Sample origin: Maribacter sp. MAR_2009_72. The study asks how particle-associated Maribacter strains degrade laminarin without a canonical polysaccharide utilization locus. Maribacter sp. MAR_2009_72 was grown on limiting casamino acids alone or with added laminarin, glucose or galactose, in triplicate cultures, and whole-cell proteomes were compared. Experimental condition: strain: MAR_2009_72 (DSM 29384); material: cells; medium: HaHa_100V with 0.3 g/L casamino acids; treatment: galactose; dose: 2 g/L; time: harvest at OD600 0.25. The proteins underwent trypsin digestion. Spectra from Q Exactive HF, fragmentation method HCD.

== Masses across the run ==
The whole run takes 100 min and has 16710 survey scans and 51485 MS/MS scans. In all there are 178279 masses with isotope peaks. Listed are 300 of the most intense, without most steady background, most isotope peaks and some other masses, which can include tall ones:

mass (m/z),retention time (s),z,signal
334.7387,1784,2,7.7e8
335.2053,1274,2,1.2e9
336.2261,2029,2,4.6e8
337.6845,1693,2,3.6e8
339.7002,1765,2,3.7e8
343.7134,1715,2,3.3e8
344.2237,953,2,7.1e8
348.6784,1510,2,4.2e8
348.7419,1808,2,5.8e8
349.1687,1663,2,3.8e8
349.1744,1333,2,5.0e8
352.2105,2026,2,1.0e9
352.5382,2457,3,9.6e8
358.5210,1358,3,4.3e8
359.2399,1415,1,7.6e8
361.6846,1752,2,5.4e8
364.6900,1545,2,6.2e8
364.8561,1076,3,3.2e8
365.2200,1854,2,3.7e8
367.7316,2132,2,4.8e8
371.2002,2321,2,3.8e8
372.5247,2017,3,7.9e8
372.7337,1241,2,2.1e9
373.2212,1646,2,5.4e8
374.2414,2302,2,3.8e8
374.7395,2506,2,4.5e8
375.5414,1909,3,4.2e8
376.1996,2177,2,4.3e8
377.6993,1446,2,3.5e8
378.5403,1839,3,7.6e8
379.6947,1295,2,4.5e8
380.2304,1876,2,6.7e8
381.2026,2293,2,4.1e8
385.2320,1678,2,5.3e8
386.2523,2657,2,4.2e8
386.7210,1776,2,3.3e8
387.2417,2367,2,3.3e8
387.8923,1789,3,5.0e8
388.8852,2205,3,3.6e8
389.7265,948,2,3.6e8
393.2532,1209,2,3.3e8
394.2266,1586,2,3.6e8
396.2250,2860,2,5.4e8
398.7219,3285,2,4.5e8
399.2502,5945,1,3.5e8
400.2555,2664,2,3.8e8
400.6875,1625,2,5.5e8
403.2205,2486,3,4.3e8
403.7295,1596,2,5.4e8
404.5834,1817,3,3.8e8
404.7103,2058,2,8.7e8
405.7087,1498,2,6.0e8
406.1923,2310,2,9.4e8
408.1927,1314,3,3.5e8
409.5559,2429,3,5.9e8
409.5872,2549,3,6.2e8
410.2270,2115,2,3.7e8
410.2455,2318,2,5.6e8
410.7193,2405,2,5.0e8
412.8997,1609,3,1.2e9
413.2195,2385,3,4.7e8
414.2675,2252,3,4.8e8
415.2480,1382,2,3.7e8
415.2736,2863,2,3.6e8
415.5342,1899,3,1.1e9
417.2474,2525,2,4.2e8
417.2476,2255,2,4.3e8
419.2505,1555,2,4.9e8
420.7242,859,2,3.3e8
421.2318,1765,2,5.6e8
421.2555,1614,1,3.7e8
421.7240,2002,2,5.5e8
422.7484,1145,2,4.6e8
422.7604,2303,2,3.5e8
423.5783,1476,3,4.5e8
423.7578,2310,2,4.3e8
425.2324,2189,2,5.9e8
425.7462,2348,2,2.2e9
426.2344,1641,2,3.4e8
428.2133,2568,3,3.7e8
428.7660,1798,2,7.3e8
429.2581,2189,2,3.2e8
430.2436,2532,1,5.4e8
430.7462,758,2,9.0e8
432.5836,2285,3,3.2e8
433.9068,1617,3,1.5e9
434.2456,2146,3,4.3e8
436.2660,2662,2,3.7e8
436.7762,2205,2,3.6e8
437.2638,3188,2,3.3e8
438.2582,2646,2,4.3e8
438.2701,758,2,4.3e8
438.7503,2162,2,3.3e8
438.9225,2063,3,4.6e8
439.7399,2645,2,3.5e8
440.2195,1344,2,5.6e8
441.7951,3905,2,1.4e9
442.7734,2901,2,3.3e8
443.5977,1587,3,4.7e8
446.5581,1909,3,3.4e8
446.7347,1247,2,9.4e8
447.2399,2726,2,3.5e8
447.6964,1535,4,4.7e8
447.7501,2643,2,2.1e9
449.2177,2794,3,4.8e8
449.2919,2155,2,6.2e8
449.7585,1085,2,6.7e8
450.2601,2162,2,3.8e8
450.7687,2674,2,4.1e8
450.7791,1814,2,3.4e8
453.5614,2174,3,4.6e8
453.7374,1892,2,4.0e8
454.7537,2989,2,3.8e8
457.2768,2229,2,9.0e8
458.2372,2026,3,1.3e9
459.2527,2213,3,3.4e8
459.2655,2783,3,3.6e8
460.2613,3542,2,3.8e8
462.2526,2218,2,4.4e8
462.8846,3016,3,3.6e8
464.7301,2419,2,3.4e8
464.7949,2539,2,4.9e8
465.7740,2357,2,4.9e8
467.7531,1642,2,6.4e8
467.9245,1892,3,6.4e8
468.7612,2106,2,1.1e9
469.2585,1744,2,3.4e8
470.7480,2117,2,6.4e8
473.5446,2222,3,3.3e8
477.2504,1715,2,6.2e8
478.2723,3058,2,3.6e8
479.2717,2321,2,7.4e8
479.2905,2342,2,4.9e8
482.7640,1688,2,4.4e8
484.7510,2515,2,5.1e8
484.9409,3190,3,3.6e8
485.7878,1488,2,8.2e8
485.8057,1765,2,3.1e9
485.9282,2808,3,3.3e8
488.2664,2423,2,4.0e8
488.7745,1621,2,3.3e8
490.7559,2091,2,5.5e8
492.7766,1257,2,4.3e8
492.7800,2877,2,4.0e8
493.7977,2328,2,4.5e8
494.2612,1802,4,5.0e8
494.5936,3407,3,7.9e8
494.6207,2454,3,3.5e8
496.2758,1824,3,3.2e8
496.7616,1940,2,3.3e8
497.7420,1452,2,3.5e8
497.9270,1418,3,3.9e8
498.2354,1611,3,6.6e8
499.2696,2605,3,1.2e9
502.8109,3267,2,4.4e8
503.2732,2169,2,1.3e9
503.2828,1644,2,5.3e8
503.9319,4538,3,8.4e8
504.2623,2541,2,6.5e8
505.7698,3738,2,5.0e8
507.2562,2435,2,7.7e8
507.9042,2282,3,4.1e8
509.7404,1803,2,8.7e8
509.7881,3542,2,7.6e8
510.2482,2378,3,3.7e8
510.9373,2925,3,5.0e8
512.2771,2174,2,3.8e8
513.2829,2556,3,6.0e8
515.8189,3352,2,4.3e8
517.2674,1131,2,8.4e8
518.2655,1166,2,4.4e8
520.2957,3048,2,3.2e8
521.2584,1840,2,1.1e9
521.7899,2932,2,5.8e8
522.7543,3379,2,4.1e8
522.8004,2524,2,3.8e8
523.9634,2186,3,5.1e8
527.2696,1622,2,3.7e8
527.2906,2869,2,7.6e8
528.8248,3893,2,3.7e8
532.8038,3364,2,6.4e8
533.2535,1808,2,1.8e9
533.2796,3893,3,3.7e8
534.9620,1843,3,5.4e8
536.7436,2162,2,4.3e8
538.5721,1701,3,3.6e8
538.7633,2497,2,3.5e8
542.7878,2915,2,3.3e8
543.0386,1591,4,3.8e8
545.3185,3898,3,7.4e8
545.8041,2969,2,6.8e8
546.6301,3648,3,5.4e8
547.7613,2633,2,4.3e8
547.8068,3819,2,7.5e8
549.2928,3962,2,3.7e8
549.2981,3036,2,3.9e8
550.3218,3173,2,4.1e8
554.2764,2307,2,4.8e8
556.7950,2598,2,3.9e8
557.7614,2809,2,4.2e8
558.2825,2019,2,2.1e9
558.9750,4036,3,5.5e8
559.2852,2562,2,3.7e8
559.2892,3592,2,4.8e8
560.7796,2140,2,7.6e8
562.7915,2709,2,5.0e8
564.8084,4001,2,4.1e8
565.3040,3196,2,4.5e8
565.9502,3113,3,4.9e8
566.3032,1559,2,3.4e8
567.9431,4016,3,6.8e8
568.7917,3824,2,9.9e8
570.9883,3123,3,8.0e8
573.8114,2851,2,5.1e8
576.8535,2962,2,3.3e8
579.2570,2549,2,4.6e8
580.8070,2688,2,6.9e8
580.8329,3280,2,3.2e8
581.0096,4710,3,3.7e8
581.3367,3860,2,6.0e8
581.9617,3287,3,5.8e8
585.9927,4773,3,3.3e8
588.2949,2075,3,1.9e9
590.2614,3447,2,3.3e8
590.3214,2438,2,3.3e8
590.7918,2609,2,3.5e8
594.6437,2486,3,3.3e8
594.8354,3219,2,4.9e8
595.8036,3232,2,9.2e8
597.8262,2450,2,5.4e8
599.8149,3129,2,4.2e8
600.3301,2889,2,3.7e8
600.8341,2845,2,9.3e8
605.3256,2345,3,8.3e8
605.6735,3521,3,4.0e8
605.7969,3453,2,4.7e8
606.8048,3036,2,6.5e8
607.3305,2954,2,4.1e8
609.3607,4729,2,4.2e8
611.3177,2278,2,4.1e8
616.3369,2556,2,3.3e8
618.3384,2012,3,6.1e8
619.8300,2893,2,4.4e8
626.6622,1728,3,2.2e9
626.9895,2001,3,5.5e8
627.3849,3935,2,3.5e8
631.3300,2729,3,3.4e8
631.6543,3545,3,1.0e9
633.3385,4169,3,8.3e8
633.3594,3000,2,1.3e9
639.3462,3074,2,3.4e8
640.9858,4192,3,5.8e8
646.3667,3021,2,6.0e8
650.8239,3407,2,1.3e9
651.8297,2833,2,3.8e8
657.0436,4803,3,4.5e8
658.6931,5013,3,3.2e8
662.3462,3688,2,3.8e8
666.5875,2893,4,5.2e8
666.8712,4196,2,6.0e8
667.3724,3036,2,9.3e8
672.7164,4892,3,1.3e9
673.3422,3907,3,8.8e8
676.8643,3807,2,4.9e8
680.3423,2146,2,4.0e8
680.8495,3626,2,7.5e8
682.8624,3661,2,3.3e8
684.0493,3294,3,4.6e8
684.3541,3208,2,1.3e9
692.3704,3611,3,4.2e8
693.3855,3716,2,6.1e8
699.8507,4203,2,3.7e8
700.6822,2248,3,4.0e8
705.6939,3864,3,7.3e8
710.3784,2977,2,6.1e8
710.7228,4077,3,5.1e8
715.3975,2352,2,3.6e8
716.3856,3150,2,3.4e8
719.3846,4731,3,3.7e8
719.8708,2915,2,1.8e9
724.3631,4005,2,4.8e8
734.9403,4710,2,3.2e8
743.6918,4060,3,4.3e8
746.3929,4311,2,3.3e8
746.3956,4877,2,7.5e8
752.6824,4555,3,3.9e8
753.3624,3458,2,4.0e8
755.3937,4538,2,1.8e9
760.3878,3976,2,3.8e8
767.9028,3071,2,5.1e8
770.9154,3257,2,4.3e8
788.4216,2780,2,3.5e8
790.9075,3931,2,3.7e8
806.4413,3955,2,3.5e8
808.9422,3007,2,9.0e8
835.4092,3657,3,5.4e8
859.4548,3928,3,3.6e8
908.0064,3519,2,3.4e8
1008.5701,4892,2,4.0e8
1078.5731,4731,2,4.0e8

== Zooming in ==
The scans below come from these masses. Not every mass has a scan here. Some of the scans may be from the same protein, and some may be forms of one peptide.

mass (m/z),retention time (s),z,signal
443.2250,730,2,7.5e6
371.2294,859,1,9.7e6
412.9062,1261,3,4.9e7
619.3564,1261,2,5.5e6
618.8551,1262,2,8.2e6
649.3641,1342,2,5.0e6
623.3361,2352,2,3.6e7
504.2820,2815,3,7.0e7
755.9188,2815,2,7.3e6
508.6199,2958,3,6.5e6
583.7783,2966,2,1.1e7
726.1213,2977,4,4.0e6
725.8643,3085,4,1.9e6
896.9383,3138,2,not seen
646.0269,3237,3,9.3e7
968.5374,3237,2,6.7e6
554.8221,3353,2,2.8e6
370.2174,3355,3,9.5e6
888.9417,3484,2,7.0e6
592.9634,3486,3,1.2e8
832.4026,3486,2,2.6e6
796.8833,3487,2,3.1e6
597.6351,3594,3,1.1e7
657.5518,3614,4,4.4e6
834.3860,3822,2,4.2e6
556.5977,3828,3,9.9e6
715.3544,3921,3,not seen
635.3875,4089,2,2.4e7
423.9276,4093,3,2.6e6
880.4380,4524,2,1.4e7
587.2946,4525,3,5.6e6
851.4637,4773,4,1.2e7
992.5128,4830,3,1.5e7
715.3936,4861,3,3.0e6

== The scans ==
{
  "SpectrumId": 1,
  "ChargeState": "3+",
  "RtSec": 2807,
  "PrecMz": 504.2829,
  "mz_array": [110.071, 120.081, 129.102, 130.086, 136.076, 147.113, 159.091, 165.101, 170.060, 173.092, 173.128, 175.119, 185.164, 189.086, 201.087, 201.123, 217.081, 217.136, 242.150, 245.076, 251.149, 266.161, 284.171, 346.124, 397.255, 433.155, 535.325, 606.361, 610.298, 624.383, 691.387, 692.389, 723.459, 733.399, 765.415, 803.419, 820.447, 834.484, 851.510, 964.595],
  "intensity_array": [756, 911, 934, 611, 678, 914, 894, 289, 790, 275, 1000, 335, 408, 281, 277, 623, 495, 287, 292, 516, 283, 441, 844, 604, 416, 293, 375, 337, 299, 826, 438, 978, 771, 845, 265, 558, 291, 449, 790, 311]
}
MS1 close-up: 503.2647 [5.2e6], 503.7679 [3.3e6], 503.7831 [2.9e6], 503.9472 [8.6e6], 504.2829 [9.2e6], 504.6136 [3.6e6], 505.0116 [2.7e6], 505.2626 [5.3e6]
Ranking:
* LSTDEIQVNIIHK selected as M+1, probability 0.99
Matched peaks:
- 110.071: Imm-H
- 129.102: y1-H2O+
- 130.086: y1-NH3+
- 147.113: y1+
- 173.128: a2+
- 201.123: b2+
- 266.161: y2-H2O+
- 284.171: y2+
- 346.124: internal-TDE
- 397.255: y3+
- 433.155: internal-STDE
- 624.383: y5+
- 834.484: y7-NH3+
- 851.510: y7+
- 964.595: y8+

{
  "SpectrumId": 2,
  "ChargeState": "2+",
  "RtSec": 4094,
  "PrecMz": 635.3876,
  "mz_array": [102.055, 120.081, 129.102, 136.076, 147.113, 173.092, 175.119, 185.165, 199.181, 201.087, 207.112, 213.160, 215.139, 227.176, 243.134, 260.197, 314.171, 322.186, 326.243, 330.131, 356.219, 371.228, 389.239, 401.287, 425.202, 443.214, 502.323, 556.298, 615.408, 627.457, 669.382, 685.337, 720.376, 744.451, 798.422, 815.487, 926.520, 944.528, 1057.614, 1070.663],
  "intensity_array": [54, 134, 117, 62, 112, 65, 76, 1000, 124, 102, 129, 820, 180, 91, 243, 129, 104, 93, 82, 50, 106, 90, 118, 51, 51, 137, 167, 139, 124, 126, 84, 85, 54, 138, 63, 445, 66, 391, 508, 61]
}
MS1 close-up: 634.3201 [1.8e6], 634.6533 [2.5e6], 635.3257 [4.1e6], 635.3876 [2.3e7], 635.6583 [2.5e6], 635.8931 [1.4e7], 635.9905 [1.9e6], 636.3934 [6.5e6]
Ranking:
* VLLEAELLELK, probability 0.50
* VLLEAEILELK, probability 0.50
I/L variants: identical fragment masses.
Matched peaks for the leading candidate:
- 102.055: Imm-E
- 129.102: y1-H2O+
- 147.113: y1+
- 173.092: internal-EA-CO
- 185.165: a2+
- 199.181: internal-LL-CO
- 201.087: internal-EA
- 213.160: b2+
- 215.139: internal-LE-CO
- 227.176: internal-LL
- 243.134: internal-LE
- 260.197: y2+
- 314.171: internal-LEA
- 326.243: b3+
- 330.131: internal-EAE
- 356.219: internal-LLE
- 371.228: y3-H2O+
- 389.239: y3+
- 443.214: internal-LEAE
- 502.323: y4+
- 615.408: y5+
- 744.451: y6+
- 815.487: y7+
- 926.520: y8-H2O+
- 944.528: y8+
- 1057.614: y9+

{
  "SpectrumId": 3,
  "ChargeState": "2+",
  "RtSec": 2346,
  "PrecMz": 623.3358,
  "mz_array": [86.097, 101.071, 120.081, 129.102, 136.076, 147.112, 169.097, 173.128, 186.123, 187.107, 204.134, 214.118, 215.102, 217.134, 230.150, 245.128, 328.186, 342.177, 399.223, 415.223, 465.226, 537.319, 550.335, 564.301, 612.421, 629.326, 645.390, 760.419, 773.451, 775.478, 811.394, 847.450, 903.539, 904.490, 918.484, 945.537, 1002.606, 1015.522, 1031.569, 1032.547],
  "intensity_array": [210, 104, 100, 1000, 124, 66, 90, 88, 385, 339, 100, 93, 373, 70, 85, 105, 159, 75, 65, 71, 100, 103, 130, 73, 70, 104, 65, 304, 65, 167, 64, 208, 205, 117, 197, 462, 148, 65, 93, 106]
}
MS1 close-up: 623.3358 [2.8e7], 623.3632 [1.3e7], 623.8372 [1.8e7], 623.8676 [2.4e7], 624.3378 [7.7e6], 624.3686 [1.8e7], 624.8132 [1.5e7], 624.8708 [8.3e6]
Ranking:
* DVLASPVVSGSSK, probability 0.99
Matched peaks:
- 86.097: Imm-L/I
- 129.102: y1-H2O+
- 147.112: y1+
- 187.107: a2+
- 215.102: b2+
- 328.186: b3+
- 399.223: b4+
- 415.223: y9-H2O++
- 465.226: y5+
- 564.301: y6+
- 760.419: y8+
- 847.450: y9+
- 918.484: y10+
- 1031.569: y11+

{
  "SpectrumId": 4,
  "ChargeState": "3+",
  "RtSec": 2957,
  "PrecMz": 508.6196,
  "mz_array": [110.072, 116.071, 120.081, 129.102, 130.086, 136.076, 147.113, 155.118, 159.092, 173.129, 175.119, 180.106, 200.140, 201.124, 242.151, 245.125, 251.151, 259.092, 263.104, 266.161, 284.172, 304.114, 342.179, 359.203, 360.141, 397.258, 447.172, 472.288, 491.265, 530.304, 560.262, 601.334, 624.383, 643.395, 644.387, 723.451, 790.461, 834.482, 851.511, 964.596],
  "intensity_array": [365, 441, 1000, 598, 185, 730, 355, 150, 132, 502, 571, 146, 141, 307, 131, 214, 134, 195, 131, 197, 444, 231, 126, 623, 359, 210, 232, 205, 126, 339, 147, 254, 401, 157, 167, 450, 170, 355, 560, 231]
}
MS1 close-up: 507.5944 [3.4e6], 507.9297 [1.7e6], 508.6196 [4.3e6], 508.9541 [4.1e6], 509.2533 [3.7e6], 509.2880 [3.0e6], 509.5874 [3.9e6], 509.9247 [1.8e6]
Ranking:
* LSTDE[Methyl]IQVNIIHK, probability 0.75
* LSTD[Methyl]EIQVNIIHK, probability 0.15
The fragments leave the site open.
Matched peaks for the leading candidate:
- 110.072: Imm-H
- 129.102: y1-H2O+
- 130.086: y1-NH3+
- 147.113: y1+
- 173.129: a2+
- 201.124: b2+
- 266.161: y2-H2O+
- 284.172: y2+
- 304.114: internal-STD
- 342.179: internal-QVN
- 360.141: internal-TDE[Methyl]
- 397.258: y3+
- 447.172: internal-STDE[Methyl]
- 560.262: b5+
- 624.383: y5+
- 723.451: y6+
- 834.482: y7-NH3+
- 851.511: y7+
- 964.596: y8+

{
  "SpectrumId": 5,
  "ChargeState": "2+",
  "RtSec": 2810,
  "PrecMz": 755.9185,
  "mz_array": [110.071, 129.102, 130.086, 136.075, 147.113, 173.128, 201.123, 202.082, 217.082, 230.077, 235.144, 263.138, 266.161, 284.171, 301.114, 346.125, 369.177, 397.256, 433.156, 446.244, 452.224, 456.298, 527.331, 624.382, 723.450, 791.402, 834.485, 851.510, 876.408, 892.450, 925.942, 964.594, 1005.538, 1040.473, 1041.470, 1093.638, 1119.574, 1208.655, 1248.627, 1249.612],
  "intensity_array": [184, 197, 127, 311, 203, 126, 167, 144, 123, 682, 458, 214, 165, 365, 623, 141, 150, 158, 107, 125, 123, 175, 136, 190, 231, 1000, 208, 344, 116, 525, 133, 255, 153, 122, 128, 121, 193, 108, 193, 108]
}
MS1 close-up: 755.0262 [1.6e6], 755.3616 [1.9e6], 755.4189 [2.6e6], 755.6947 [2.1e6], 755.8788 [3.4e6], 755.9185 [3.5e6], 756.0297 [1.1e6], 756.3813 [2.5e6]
Ranking:
* LSTDEIQVNIIHK selected as M+1, probability 0.99
Matched peaks:
- 110.071: Imm-H
- 129.102: y1-H2O+
- 130.086: y1-NH3+
- 147.113: y1+
- 173.128: a2+
- 201.123: b2+
- 266.161: y2-H2O+
- 284.171: y2+
- 346.125: internal-TDE
- 397.256: y3+
- 433.156: internal-STDE
- 624.382: y5+
- 723.450: y6+
- 834.485: y7-NH3+
- 851.510: y7+
- 964.594: y8+
- 1093.638: y9+
- 1208.655: y10+

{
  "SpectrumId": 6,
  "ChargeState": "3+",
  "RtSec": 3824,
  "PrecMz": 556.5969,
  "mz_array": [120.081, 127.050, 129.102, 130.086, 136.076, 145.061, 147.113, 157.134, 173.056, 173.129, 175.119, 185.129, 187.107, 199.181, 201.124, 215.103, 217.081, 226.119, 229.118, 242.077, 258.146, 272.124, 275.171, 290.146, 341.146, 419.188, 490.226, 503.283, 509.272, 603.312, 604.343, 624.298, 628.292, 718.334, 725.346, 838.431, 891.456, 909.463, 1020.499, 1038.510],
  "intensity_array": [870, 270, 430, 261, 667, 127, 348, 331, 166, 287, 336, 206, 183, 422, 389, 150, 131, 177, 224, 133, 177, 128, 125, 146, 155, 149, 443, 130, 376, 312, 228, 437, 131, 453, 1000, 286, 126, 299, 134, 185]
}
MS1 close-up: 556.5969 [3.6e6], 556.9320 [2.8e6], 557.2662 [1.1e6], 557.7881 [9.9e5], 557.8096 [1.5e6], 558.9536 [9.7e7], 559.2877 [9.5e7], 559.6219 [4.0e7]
Ranking:
* GDVDGSVEALTDSFQK, probability 0.99
Matched peaks:
- 120.081: Imm-F
- 129.102: y1-H2O+
- 130.086: y1-NH3+
- 145.061: a2+
- 147.113: y1+
- 157.134: internal-AL-CO
- 173.056: b2+
- 185.129: internal-AL
- 187.107: internal-SV
- 201.124: internal-VE-CO
- 215.103: internal-DV
- 217.081: internal-TD
- 229.118: internal-VE
- 258.146: y2-NH3+
- 272.124: b3+
- 275.171: y2+
- 509.272: y4+
- 624.298: y5+
- 725.346: y6+
- 838.431: y7+
- 891.456: y8-H2O+
- 909.463: y8+
- 1020.499: y9-H2O+
- 1038.510: y9+

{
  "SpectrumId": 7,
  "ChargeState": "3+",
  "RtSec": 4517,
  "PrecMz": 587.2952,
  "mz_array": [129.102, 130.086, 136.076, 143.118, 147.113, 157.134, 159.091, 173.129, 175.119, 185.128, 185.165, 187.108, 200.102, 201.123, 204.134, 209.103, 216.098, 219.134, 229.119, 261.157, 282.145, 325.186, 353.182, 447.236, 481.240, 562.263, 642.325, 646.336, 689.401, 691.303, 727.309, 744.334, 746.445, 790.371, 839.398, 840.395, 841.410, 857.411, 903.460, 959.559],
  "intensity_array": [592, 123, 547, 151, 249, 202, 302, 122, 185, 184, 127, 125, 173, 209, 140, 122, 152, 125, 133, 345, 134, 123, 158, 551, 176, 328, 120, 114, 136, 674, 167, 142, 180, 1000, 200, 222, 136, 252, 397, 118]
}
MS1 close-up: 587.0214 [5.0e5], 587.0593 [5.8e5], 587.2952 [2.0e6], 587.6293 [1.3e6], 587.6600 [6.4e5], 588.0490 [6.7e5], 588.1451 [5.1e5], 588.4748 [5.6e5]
Ranking:
* EGLAQMNLLVEDWGGK, probability 0.99
Matched peaks:
- 129.102: y1-H2O+
- 130.086: y1-NH3+
- 147.113: y1+
- 157.134: internal-LA-CO
- 159.091: Imm-W
- 185.128: internal-LA
- 187.108: y2-NH3+
- 200.102: internal-AQ
- 201.123: internal-VE-CO
- 204.134: y2+
- 229.119: internal-VE
- 261.157: y3+
- 282.145: b3-H2O+
- 353.182: b4-H2O+
- 447.236: y4+
- 481.240: b5-H2O+
- 562.263: y5+
- 691.303: y6+
- 727.309: b7-NH3+
- 744.334: b7+
- 790.371: y7+
- 839.398: b8-H2O+
- 840.395: b8-NH3+
- 857.411: b8+
- 903.460: y8+

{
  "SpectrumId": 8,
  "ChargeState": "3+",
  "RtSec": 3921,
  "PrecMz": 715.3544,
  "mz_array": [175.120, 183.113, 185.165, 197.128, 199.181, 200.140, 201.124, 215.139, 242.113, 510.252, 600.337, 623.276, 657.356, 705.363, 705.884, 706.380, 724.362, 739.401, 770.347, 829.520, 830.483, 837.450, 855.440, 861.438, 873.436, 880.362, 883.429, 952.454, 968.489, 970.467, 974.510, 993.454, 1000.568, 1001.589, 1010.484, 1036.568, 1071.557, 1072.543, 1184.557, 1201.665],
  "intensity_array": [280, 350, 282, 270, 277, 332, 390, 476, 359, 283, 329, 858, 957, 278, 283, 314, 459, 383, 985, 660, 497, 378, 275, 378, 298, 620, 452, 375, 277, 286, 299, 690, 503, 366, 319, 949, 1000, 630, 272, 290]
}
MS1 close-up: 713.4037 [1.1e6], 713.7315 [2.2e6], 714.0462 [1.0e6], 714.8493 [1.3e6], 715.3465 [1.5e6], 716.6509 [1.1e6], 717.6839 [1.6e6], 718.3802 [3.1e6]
Ranking:
* RSYTDFLSTPTYTVFSEK selected as M+2, probability 0.90
Matched peaks:
- 510.252: y4+
- 623.276: b5+
- 770.347: b6+
- 873.436: y7+
- 883.429: b7+
- 952.454: b8-H2O+
- 970.467: b8+
- 993.454: y17++

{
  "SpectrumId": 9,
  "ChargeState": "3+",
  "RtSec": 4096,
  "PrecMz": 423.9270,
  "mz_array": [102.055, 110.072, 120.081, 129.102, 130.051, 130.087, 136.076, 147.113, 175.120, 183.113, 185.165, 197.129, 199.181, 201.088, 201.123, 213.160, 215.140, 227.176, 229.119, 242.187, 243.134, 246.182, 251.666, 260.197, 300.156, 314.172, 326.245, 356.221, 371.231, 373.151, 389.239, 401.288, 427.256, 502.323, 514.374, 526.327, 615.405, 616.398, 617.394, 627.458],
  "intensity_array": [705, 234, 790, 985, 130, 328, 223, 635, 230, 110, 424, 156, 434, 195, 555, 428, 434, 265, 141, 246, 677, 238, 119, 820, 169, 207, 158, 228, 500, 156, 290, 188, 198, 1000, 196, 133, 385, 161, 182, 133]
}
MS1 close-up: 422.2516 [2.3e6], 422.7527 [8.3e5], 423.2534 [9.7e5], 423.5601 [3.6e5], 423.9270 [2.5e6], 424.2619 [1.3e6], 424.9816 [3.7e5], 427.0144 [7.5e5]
Ranking:
* VLLEAELLELK, probability 0.50
* VLLEAEILELK, probability 0.50
I/L variants: identical fragment masses.
Matched peaks for the leading candidate:
- 102.055: Imm-E
- 129.102: y1-H2O+
- 130.087: y1-NH3+
- 147.113: y1+
- 185.165: a2+
- 213.160: b2+
- 242.187: y2-H2O+
- 251.666: y4++
- 260.197: y2+
- 314.172: internal-LEA
- 326.245: b3+
- 356.221: internal-LLE
- 371.231: y3-H2O+
- 389.239: y3+
- 427.256: internal-LLEA
- 502.323: y4+
- 526.327: b5+
- 615.405: y5+

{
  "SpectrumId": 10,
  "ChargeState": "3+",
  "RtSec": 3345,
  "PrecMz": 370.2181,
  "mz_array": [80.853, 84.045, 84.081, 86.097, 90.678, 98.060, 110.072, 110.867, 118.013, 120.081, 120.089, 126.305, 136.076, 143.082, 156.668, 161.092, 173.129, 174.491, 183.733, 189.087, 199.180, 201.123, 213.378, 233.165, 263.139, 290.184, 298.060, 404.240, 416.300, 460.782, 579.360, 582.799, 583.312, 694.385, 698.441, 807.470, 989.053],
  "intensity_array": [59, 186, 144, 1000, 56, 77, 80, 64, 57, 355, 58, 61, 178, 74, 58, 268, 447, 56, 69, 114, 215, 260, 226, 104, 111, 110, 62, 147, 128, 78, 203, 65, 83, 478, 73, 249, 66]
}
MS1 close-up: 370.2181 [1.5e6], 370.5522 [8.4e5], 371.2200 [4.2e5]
Ranking:
* TSLLDYIRK, probability 0.99
Matched peaks:
- 84.081: Imm-K-NH3
- 86.097: Imm-L/I
- 136.076: Imm-Y
- 161.092: a2+
- 173.129: internal-SL-CO
- 189.087: b2+
- 201.123: internal-SL
- 290.184: y4++
- 404.240: y6++
- 416.300: y3+
- 460.782: y7++
- 579.360: y4+
- 694.385: y5+
- 807.470: y6+

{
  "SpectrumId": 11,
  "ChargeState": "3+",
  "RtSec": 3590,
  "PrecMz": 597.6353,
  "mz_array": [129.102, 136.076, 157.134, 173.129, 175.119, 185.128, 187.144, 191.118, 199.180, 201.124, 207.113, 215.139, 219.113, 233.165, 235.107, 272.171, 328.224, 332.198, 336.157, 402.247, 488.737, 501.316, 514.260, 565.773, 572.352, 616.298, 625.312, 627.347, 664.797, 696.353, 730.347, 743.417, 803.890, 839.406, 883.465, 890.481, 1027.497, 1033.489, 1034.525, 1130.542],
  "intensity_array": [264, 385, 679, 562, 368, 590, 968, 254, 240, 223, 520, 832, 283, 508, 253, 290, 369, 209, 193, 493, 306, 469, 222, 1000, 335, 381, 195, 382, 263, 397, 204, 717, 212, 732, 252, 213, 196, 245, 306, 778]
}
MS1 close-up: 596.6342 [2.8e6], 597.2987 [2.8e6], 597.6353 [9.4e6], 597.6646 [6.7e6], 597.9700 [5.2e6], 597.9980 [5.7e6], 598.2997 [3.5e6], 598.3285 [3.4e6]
Ranking:
* IAFLDTPGHE[Methyl]AFTAMR, probability 0.90
Matched peaks:
- 157.134: a2+
- 175.119: y1+
- 185.128: b2+
- 191.118: internal-AF-CO
- 219.113: internal-AF
- 332.198: b3+
- 488.737: y8++
- 565.773: y10++
- 616.298: y11++
- 625.312: y5+
- 696.353: y6+
- 730.347: y13++
- 803.890: y14++
- 839.406: y7+
- 1033.489: y9+
- 1130.542: y10+

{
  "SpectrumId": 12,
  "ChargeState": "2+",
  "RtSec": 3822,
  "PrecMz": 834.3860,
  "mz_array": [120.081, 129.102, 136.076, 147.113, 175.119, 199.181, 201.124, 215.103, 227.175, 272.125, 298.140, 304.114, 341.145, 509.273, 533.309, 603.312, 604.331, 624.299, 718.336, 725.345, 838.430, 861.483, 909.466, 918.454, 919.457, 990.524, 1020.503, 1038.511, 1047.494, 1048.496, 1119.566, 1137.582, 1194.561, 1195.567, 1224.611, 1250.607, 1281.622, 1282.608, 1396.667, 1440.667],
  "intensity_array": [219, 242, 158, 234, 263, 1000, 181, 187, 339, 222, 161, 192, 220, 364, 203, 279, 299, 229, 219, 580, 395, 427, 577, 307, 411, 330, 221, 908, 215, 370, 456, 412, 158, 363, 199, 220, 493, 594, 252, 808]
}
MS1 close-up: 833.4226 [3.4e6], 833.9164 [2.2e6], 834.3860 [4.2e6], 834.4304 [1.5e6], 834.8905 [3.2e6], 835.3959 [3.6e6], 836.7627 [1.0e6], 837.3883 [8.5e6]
The same neutral mass as scan 6, in a different charge state and at about the same time. The peaks in common include that scan's b3+, y1+, y4+, y5+, y6+, y7+, y8+ and y9+.
Ranking:
* GDVDGSVEALTDSFQK, probability 0.90
Matched peaks:
- 120.081: Imm-F
- 129.102: y1-H2O+
- 147.113: y1+
- 215.103: internal-DV
- 272.125: b3+
- 304.114: internal-TDS
- 509.273: y4+
- 624.299: y5+
- 725.345: y6+
- 838.430: y7+
- 909.466: y8+
- 1020.503: y9-H2O+
- 1038.511: y9+
- 1119.566: y10-H2O+
- 1137.582: y10+
- 1224.611: y11+
- 1281.622: y12+
- 1396.667: y13+
Another precursor seems to contribute: ILGTSFESLDLAEDR, charge 2, m/z 833.42; its peaks: y1+ 175.119, b2+ 227.175, y5+ 603.312, y6+ 718.336, y8+ 918.454, y9+ 1047.494, y10+ 1194.561

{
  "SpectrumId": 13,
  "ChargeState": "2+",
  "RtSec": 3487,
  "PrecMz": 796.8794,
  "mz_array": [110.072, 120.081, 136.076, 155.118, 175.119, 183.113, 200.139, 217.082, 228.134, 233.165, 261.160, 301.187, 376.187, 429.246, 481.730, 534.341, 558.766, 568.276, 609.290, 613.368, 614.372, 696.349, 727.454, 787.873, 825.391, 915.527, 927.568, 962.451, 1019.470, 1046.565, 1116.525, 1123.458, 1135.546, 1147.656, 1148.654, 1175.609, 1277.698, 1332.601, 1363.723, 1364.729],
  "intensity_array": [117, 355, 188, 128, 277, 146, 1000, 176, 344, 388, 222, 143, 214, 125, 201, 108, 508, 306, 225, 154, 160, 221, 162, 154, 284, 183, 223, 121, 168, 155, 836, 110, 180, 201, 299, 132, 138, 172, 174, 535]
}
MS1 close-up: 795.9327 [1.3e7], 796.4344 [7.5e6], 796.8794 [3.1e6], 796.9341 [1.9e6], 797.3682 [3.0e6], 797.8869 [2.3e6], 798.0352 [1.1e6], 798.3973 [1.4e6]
Ranking:
* FLDTPGHEAFTAMR, probability 0.99
Matched peaks:
- 110.072: Imm-H
- 120.081: Imm-F
- 175.119: y1+
- 217.082: internal-DT
- 233.165: a2+
- 261.160: b2+
- 376.187: b3+
- 481.730: y8++
- 558.766: y10++
- 609.290: y11++
- 696.349: y6+
- 787.873: prec-H2O++
- 825.391: y7+
- 962.451: y8+
- 1019.470: y9+
- 1116.525: y10+
- 1332.601: y12+

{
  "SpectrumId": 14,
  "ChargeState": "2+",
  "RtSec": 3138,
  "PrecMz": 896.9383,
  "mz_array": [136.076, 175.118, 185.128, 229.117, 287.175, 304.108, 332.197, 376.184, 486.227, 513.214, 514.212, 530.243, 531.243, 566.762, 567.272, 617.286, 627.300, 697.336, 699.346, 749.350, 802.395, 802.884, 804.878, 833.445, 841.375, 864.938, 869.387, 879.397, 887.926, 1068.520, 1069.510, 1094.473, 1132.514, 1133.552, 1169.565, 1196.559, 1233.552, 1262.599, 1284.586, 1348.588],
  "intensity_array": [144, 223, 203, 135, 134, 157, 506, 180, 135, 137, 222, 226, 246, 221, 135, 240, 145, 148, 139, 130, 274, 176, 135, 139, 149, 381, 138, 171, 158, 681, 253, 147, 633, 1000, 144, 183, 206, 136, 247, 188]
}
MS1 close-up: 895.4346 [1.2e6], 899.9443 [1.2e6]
Relative to scan 11, the neutral mass is about 1.98 Da heavier. The peaks in common include that scan's b2+, b3+ and y1+. Moved by the same mass, divided by the ion's charge: that scan's y7+ to 841.375, y10+ to 1132.514, y10++ to 566.762, y11++ to 617.286, y14++ to 804.878.
Ranking:
* IAFLDTPGHEAFTAM[Oxidation]R, probability 0.90
Matched peaks:
- 175.118: y1+
- 185.128: b2+
- 332.197: b3+
- 376.184: internal-FLD
- 566.762: y10++
- 617.286: y11++
- 804.878: y14++
- 841.375: y7+
- 864.938: prec-CH4SO++
- 887.926: prec-H2O++
- 1068.520: y10-CH4SO+
- 1132.514: y10+
- 1169.565: y11-CH4SO+
- 1233.552: y11+
- 1284.586: y12-CH4SO+
- 1348.588: y12+

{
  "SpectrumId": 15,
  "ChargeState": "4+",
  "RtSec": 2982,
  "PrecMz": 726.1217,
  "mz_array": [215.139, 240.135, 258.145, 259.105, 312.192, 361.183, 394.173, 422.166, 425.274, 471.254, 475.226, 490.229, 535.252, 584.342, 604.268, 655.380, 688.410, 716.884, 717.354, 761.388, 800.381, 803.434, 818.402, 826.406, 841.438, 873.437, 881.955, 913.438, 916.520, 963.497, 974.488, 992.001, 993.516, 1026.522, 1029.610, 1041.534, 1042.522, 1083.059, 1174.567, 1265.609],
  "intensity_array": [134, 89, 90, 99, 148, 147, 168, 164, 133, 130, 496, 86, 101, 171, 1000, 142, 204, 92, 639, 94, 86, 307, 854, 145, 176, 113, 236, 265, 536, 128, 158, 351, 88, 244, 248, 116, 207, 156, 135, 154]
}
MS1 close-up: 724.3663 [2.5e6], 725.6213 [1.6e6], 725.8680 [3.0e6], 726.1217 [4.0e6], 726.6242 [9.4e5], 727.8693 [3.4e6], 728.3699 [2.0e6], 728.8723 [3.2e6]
Ranking:
* KENVIAGESGGITQHIGAYGVTLENGER selected as M+2, probability 0.99
Matched peaks:
- 215.139: internal-IT
- 240.135: b2-H2O+
- 258.145: b2+
- 361.183: y3+
- 471.254: b4+
- 475.226: y4+
- 584.342: b5+
- 604.268: y5+
- 655.380: b6+
- 717.354: y6+
- 761.388: b15++
- 800.381: y7-H2O+
- 818.402: y7+
- 841.438: b8+
- 873.437: b18-NH3++
- 881.955: b18++
- 963.497: b19++
- 974.488: y9+
- 992.001: b20++
- 1041.534: b21++
- 1042.522: b11+
- 1083.059: b22-H2O++
- 1265.609: y12+

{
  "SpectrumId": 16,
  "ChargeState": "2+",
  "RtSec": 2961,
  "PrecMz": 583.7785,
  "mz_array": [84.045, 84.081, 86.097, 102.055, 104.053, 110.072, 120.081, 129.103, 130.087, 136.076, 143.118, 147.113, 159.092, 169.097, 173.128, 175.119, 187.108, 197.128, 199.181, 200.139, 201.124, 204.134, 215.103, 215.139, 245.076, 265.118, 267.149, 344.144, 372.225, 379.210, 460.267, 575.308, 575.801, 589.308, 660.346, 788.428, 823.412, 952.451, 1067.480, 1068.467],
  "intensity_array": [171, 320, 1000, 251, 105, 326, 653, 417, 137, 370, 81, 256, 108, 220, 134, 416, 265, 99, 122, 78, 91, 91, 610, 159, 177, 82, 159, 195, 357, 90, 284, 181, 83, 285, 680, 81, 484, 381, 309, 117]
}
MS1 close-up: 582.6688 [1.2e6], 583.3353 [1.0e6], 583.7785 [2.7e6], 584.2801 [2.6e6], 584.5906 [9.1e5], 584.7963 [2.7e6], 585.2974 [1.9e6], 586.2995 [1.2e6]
Ranking:
* VDEYAEWVR, probability 0.99
Matched peaks:
- 84.045: Imm-E-H2O
- 102.055: Imm-E
- 136.076: Imm-Y
- 159.092: Imm-W
- 175.119: y1+
- 187.108: a2+
- 215.103: b2+
- 245.076: internal-DE
- 344.144: b3+
- 460.267: y3+
- 589.308: y4+
- 660.346: y5+
- 823.412: y6+
- 952.451: y7+
- 1067.480: y8+

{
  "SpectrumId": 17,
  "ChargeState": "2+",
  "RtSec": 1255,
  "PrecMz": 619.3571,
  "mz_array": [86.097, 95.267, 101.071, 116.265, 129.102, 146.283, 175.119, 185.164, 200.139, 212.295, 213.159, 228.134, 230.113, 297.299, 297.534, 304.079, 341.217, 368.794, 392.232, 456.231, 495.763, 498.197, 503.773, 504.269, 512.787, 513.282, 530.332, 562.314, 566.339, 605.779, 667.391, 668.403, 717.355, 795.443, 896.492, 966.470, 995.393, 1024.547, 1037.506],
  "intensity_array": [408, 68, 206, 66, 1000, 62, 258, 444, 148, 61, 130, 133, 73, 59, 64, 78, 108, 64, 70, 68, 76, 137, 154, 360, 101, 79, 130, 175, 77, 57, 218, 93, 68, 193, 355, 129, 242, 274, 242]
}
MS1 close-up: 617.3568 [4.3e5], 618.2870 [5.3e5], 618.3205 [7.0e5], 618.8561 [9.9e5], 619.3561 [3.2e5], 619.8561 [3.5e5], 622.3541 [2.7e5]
Ranking:
* IVQTQHEIIR selected as M+1, probability 0.99
Matched peaks:
- 86.097: Imm-L/I
- 101.071: Imm-Q
- 175.119: y1+
- 185.164: a2+
- 200.139: internal-VQ-CO
- 213.159: b2+
- 228.134: internal-VQ
- 230.113: internal-QT
- 341.217: b3+
- 503.773: y8-H2O++
- 504.269: y8-NH3++
- 512.787: y8++
- 530.332: y4+
- 562.314: y9++
- 667.391: y5+
- 795.443: y6+
- 896.492: y7+
- 1024.547: y8+

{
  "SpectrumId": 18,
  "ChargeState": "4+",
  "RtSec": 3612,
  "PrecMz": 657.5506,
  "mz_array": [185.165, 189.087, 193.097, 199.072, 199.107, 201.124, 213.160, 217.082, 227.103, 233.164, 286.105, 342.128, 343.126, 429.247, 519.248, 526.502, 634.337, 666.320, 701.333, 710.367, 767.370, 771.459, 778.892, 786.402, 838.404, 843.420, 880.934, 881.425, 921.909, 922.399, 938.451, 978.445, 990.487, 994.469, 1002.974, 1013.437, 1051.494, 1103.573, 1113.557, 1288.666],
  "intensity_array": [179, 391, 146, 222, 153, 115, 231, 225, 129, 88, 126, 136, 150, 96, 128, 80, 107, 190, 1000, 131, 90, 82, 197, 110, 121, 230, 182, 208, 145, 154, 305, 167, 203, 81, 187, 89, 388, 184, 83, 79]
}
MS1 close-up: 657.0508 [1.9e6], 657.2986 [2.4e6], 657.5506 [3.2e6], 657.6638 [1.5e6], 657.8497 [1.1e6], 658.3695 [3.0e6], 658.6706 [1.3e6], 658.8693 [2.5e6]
Ranking:
* DTSGYPEDGFHMEEALTREEALK selected as M+2, probability 0.90
Matched peaks:
- 189.087: a2+
- 199.072: b2-H2O+
- 199.107: internal-PE-CO
- 217.082: b2+
- 227.103: internal-PE
- 286.105: b3-H2O+
- 342.128: internal-PED
- 343.126: b4-H2O+
- 701.333: y18+++
- 710.367: y12++
- 778.892: y13++
- 843.420: y14-H2O++
- 880.934: y15++
- 938.451: y16++
- 994.469: y17-NH3++
- 1002.974: y17++
- 1051.494: y18++
- 1288.666: y11+

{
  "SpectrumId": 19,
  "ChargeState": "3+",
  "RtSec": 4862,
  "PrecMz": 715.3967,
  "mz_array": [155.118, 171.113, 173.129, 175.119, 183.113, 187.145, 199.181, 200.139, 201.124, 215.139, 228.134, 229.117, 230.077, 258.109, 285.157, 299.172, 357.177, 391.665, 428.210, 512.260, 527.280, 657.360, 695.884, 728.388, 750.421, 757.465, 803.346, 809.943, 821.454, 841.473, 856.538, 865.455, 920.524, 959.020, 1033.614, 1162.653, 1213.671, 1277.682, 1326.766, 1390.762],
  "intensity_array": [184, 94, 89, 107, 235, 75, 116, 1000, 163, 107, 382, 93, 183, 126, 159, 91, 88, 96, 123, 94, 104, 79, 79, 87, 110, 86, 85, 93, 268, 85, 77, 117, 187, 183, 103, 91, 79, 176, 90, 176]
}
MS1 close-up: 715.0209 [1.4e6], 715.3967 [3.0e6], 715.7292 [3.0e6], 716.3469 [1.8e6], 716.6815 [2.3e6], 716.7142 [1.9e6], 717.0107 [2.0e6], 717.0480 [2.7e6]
Ranking:
* NIGLQEVLDELVANTLM[Oxidation]KK, probability 0.90
Matched peaks:
- 171.113: internal-IG
- 187.145: internal-TL-CO
- 200.139: a2+
- 201.124: internal-EV-CO
- 215.139: internal-TL
- 228.134: b2+
- 229.117: internal-EV
- 258.109: internal-QE
- 285.157: b3+
- 299.172: internal-GLQ
- 357.177: internal-QEV
- 695.884: y12++
- 750.421: y6+
- 809.943: y14++
- 821.454: y7+
- 865.455: y15-NH3++
- 920.524: y8+
- 959.020: y17++
- 1033.614: y9+
- 1162.653: y10+
- 1277.682: y11+
- 1326.766: y12-CH4SO+
- 1390.762: y12+

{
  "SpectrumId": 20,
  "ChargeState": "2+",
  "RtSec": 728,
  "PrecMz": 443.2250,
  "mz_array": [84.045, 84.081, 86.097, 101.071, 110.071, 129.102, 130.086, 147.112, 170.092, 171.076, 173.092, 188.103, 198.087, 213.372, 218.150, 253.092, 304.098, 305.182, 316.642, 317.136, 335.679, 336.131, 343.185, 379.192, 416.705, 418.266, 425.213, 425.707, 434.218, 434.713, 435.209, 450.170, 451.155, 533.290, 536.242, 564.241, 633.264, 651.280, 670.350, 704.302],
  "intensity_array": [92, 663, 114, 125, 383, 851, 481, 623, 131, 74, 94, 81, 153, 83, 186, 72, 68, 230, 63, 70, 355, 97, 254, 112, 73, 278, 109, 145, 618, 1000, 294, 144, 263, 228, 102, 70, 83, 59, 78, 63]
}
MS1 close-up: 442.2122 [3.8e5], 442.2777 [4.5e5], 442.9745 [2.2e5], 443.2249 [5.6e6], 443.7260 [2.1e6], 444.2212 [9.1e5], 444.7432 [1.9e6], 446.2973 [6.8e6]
Ranking:
* QSHDISAK, probability 0.99
Matched peaks:
- 84.045: Imm-Q-NH3
- 84.081: Imm-K-NH3
- 86.097: Imm-L/I
- 101.071: a1+
- 110.071: Imm-H
- 129.102: y1-H2O+
- 130.086: y1-NH3+
- 147.112: y1+
- 188.103: a2+
- 198.087: b2-H2O+
- 218.150: y2+
- 253.092: internal-HD
- 305.182: y3+
- 335.679: y6++
- 336.131: b3-NH3+
- 379.192: y7++
- 418.266: y4+
- 434.218: prec-H2O++
- 434.713: prec-NH3++
- 450.170: b4-H2O+
- 451.155: b4-NH3+
- 533.290: y5+
- 564.241: b5-NH3+
- 670.350: y6+

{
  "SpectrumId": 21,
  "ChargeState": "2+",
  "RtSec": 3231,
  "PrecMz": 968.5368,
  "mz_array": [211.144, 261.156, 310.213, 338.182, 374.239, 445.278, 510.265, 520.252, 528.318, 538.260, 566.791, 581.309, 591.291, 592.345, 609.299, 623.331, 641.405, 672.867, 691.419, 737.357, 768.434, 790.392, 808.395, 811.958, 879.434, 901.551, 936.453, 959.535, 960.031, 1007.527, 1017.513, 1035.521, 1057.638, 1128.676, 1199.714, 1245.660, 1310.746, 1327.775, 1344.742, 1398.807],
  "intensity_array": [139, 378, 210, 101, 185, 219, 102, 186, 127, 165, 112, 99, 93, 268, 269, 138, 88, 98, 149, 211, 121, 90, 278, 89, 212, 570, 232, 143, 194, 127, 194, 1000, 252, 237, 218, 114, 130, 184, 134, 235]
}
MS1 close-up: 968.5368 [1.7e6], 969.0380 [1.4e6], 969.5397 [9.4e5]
Ranking:
* EAISHAQAAGVPIVFAINK, probability 0.99
Matched peaks:
- 211.144: internal-PI
- 261.156: y2+
- 310.213: internal-VPI
- 338.182: internal-ISH
- 374.239: y3+
- 445.278: y4+
- 510.265: a5+
- 520.252: b5-H2O+
- 528.318: internal-PIVFA
- 538.260: b5+
- 566.791: b12++
- 591.291: b6-H2O+
- 592.345: y5+
- 609.299: b6+
- 623.331: b13++
- 641.405: internal-PIVFAI
- 672.867: b14++
- 691.419: y6+
- 737.357: b7+
- 768.434: y15++
- 790.392: b8-H2O+
- 808.395: b8+
- 811.958: y16++
- 879.434: b9+
- 901.551: y8+
- 936.453: b10+
- 959.535: prec-H2O++
- 960.031: prec-NH3++
- 1007.527: a11+
- 1017.513: b11-H2O+
- 1035.521: b11+
- 1057.638: y10+
- 1128.676: y11+
- 1199.714: y12+
- 1245.660: b13+
- 1310.746: y13-NH3+
- 1327.775: y13+
- 1398.807: y14+

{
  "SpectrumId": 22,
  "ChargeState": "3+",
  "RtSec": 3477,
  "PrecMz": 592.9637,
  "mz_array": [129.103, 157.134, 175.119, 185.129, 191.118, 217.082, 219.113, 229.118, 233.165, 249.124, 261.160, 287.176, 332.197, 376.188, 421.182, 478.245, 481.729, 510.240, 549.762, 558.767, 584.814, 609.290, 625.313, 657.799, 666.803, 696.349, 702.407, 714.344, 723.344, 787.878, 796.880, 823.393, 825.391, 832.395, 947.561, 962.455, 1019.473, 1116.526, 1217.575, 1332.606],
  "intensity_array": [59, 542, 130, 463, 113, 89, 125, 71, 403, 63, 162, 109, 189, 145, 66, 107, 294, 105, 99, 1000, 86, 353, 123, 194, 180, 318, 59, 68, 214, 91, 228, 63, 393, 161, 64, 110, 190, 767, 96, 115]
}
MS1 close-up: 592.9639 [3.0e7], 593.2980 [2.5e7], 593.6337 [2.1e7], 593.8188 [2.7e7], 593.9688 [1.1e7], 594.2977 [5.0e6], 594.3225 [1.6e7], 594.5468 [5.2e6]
Compared with scan 11, the neutral mass is about 14.01 Da lighter. Shared peaks include that scan's b2+, b3+, y1+, y5+ and y6+. Moved by the same mass, divided by the ion's charge: scan 11's y7+ to 825.391, y8++ to 481.729, y9+ to 1019.473, y10+ to 1116.526, y10++ to 558.767.
Ranking:
* IAFLDTPGHEAFTAMR, probability 0.99
Matched peaks:
- 157.134: a2+
- 175.119: y1+
- 185.129: b2+
- 191.118: internal-AF-CO
- 217.082: internal-DT
- 219.113: internal-AF
- 229.118: internal-LD
- 233.165: internal-FL-CO
- 249.124: internal-FT
- 261.160: internal-FL
- 332.197: b3+
- 376.188: internal-FLD
- 421.182: internal-PGHE
- 478.245: y4+
- 481.729: y8++
- 510.240: y9++
- 549.762: y10-H2O++
- 558.767: y10++
- 609.290: y11++
- 625.313: y5+
- 657.799: y12-H2O++
- 666.803: y12++
- 696.349: y6+
- 714.344: y13-H2O++
- 723.344: y13++
- 787.878: y14-H2O++
- 796.880: y14++
- 823.393: y15-H2O++
- 825.391: y7+
- 832.395: y15++
- 962.455: y8+
- 1019.473: y9+
- 1116.526: y10+
- 1217.575: y11+
- 1332.606: y12+

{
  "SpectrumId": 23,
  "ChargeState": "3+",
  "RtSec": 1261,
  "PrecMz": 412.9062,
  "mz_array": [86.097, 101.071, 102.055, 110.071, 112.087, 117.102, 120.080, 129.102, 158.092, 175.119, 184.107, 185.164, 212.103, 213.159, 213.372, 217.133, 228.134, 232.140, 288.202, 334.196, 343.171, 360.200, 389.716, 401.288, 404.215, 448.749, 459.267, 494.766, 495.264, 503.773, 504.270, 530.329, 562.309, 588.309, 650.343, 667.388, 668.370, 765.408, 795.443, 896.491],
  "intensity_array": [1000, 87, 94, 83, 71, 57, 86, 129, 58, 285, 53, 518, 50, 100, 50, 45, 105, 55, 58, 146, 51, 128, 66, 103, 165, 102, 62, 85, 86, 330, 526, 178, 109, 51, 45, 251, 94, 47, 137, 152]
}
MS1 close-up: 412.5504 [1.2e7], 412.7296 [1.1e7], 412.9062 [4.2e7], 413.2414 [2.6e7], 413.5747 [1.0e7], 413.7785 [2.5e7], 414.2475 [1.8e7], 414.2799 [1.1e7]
Ranking:
* IVQTQHEIIR, probability 0.99
Matched peaks:
- 86.097: Imm-L/I
- 101.071: Imm-Q
- 102.055: Imm-E
- 110.071: Imm-H
- 112.087: Imm-R-NH3
- 158.092: y1-NH3+
- 175.119: y1+
- 185.164: a2+
- 213.159: b2+
- 228.134: internal-VQ
- 288.202: y2+
- 334.196: y5++
- 389.716: y6-NH3++
- 401.288: y3+
- 448.749: y7++
- 503.773: y8-H2O++
- 504.270: y8-NH3++
- 530.329: y4+
- 562.309: y9++
- 667.388: y5+
- 795.443: y6+
- 896.491: y7+

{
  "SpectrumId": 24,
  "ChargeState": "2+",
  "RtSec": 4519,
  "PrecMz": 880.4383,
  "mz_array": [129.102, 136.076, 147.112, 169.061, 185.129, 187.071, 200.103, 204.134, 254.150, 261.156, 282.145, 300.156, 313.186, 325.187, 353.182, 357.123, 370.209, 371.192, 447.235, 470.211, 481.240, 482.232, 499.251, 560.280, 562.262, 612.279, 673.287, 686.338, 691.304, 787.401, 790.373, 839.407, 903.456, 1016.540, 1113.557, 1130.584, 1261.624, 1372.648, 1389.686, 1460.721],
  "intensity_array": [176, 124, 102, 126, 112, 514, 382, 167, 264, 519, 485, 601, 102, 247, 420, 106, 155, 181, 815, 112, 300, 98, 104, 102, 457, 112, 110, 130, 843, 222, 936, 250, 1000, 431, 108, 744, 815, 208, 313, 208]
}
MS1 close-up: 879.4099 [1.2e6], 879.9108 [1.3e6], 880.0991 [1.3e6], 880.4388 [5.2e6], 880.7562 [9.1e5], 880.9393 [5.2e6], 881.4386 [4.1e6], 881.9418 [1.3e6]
Same neutral mass as scan 7, in a different charge state and at about the same time. Recurring here: that scan's y1+, y2+, y3+, y4+, y5+, y6+, y7+ and y8+.
Ranking:
* EGLAQMNLLVEDWGGK, probability 0.99
Matched peaks:
- 129.102: y1-H2O+
- 147.112: y1+
- 169.061: b2-H2O+
- 185.129: internal-LA
- 187.071: b2+
- 200.103: internal-AQ
- 204.134: y2+
- 261.156: y3+
- 282.145: b3-H2O+
- 300.156: b3+
- 313.186: internal-LAQ
- 353.182: b4-H2O+
- 370.209: internal-GLAQ
- 371.192: b4+
- 447.235: y4+
- 481.240: b5-H2O+
- 499.251: b5+
- 562.262: y5+
- 612.279: b6-H2O+
- 673.287: y6-H2O+
- 686.338: y12-H2O++
- 691.304: y6+
- 787.401: y14++
- 790.373: y7+
- 839.407: b8-H2O+
- 903.456: y8+
- 1016.540: y9+
- 1113.557: y10-NH3+
- 1130.584: y10+
- 1261.624: y11+
- 1372.648: y12-NH3+
- 1389.686: y12+
- 1460.721: y13+

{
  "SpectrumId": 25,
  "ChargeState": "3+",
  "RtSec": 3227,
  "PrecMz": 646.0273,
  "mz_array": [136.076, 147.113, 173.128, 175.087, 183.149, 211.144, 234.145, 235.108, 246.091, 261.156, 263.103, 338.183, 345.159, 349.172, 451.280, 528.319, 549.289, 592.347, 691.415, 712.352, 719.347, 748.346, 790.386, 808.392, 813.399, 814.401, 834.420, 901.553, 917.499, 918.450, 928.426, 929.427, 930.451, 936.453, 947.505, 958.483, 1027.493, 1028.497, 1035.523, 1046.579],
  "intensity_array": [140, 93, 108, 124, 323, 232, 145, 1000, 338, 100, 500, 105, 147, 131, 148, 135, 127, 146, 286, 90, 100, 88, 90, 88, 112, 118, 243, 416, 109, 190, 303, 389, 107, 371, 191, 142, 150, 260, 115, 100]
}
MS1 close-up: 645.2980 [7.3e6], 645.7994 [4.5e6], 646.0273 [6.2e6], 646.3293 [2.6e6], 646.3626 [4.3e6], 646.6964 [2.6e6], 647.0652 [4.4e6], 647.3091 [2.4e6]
Same neutral mass as scan 21, at another charge and at about the same time. The peaks in common include that scan's b8+, b10+, b11+, y2+, y5+, y6+ and y8+.
Ranking:
* EAISHAQAAGVPIVFAINK, probability 0.90
Matched peaks:
- 147.113: y1+
- 261.156: y2+
- 338.183: internal-ISH
- 451.280: y8++
- 528.319: internal-PIVFA
- 592.347: y5+
- 691.415: y6+
- 719.347: b7-H2O+
- 790.386: b8-H2O+
- 808.392: b8+
- 901.553: y8+
- 918.450: b10-H2O+
- 936.453: b10+
- 1035.523: b11+

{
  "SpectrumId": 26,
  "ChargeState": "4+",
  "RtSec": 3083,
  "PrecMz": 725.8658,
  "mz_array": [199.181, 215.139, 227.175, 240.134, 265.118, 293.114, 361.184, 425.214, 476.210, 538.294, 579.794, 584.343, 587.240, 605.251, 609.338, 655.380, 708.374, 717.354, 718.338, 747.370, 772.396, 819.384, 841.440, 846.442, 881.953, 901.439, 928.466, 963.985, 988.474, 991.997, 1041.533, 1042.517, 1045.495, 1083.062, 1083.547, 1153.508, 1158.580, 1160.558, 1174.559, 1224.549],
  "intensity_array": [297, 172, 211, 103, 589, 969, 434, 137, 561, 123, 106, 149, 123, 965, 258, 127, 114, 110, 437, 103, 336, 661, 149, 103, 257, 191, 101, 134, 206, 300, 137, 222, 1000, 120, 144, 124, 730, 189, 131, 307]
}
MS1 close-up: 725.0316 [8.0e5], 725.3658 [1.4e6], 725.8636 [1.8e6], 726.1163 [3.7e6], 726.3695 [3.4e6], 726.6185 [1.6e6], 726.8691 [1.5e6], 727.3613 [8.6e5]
Ranking:
* KENVIAGESGGITQHIGAYGVTLEN[Deamidated]GER, probability 0.90
Matched peaks:
- 215.139: internal-IT
- 240.134: b2-H2O+
- 361.184: y3+
- 476.210: y4+
- 584.343: b5+
- 587.240: y5-H2O+
- 605.251: y5+
- 655.380: b6+
- 718.338: y6+
- 819.384: y7+
- 841.440: b8+
- 846.442: b17++
- 881.953: b18++
- 928.466: b9+
- 991.997: b20++
- 1041.533: b21++
- 1042.517: b11+
- 1083.062: b22-H2O++
- 1083.547: b22-NH3++

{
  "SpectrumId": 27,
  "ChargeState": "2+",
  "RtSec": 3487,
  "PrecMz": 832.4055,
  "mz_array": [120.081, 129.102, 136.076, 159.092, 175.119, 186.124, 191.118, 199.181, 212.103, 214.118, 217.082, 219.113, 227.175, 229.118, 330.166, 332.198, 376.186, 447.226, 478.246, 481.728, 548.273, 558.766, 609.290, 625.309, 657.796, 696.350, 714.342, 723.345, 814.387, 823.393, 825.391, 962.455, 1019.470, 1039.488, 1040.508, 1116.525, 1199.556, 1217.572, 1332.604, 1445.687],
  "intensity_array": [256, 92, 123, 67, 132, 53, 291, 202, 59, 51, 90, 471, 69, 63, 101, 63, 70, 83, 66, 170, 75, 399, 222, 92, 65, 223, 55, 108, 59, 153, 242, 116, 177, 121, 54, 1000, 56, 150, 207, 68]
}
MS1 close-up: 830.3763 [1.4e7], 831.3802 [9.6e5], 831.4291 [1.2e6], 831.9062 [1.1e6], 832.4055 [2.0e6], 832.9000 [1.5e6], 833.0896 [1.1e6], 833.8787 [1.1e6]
Relative to scan 13, the neutral mass is about 71.05 Da heavier. Shared peaks include scan 13's y7+, y8+, y8++, y9+, y10+, y10++, y11++ and y12+.
Ranking:
* AFLDTPGHEAFTAMR, probability 0.90
Matched peaks:
- 120.081: Imm-F
- 175.119: y1+
- 191.118: a2+
- 217.082: internal-DT
- 219.113: b2+
- 229.118: internal-LD
- 330.166: internal-LDT
- 332.198: b3+
- 376.186: internal-FLD
- 447.226: b4+
- 478.246: y4+
- 481.728: y8++
- 548.273: b5+
- 558.766: y10++
- 609.290: y11++
- 625.309: y5+
- 657.796: y12-H2O++
- 696.350: y6+
- 714.342: y13-H2O++
- 723.345: y13++
- 823.393: prec-H2O++
- 825.391: y7+
- 962.455: y8+
- 1019.470: y9+
- 1039.488: b10+
- 1116.525: y10+
- 1199.556: y11-H2O+
- 1217.572: y11+
- 1332.604: y12+
- 1445.687: y13+

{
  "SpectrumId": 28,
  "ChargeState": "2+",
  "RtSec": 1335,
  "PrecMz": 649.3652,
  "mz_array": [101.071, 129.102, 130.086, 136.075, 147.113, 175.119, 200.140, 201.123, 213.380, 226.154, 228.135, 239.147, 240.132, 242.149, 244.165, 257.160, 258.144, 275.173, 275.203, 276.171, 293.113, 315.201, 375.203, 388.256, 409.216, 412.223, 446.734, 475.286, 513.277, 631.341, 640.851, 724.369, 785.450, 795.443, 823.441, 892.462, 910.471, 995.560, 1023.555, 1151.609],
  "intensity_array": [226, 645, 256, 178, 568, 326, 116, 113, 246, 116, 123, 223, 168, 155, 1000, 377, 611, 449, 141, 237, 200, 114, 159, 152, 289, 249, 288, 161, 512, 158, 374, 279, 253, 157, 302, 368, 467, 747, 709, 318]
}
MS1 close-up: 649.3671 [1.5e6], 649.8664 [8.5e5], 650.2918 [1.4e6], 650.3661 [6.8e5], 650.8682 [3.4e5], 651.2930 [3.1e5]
Ranking:
* RVAGEPNVSIQK, probability 0.99
Matched peaks:
- 101.071: Imm-Q
- 129.102: y1-H2O+
- 130.086: y1-NH3+
- 147.113: y1+
- 201.123: internal-SI
- 228.135: internal-VAG
- 239.147: b2-NH3+
- 242.149: internal-IQ
- 257.160: y2-H2O+
- 258.144: y2-NH3+
- 275.173: y2+
- 388.256: y3+
- 412.223: b8++
- 446.734: b9-H2O++
- 475.286: y4+
- 513.277: b5+
- 640.851: prec-NH3++
- 724.369: b7+
- 785.450: y7+
- 795.443: a8+
- 823.441: b8+
- 892.462: b9-H2O+
- 910.471: b9+
- 995.560: a10+
- 1023.555: b10+
- 1151.609: b11+

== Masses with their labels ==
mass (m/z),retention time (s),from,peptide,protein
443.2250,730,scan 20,QSHDISAK,infB
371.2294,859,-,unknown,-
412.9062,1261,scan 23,IVQTQHEIIR,-
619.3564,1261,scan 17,IVQTQHEIIR selected as M+1,-
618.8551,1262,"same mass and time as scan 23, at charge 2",IVQTQHEIIR,-
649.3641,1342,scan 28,RVAGEPNVSIQK,-
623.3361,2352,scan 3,DVLASPVVSGSSK,-
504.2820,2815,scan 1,LSTDEIQVNIIHK selected as M+1,infB
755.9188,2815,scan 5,LSTDEIQVNIIHK selected as M+1,infB
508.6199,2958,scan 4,LSTDE[Methyl]IQVNIIHK (site uncertain),infB
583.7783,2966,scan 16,VDEYAEWVR,-
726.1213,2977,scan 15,KENVIAGESGGITQHIGAYGVTLENGER selected as M+2,infB
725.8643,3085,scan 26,KENVIAGESGGITQHIGAYGVTLEN[Deamidated]GER,infB
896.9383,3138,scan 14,IAFLDTPGHEAFTAM[Oxidation]R,infB
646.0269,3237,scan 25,EAISHAQAAGVPIVFAINK,infB
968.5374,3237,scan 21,EAISHAQAAGVPIVFAINK,infB
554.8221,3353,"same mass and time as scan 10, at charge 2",TSLLDYIRK,infB
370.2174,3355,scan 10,TSLLDYIRK,infB
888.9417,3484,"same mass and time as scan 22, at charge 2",IAFLDTPGHEAFTAMR,infB
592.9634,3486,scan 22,IAFLDTPGHEAFTAMR,infB
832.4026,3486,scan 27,AFLDTPGHEAFTAMR,infB
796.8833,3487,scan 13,FLDTPGHEAFTAMR,infB
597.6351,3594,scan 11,IAFLDTPGHE[Methyl]AFTAMR,infB
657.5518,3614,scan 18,DTSGYPEDGFHMEEALTREEALK selected as M+2,-
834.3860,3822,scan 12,GDVDGSVEALTDSFQK,infB
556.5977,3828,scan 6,GDVDGSVEALTDSFQK,infB
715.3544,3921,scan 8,RSYTDFLSTPTYTVFSEK selected as M+2,-
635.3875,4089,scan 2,VLLEAELLELK (I or L uncertain),infB
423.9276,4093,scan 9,VLLEAELLELK (I or L uncertain),infB
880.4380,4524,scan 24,EGLAQMNLLVEDWGGK,infB
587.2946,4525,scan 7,EGLAQMNLLVEDWGGK,infB
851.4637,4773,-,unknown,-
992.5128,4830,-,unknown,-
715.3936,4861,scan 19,NIGLQEVLDELVANTLM[Oxidation]KK,-

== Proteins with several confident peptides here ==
- Scans 1, 2, 4, 5, 6, 7, 9, 10, 11, 12, 13, 14, 15, 20, 21, 22, 24, 25, 26 and 27: 11 peptides of Translation initiation factor IF-2 (infB, A0A1H4MT72, Maribacter dokdonensis). These scans cover residues 453-504, 530-548, 561-576, 578-585, 597-607 and 744-772 of its 941 residues.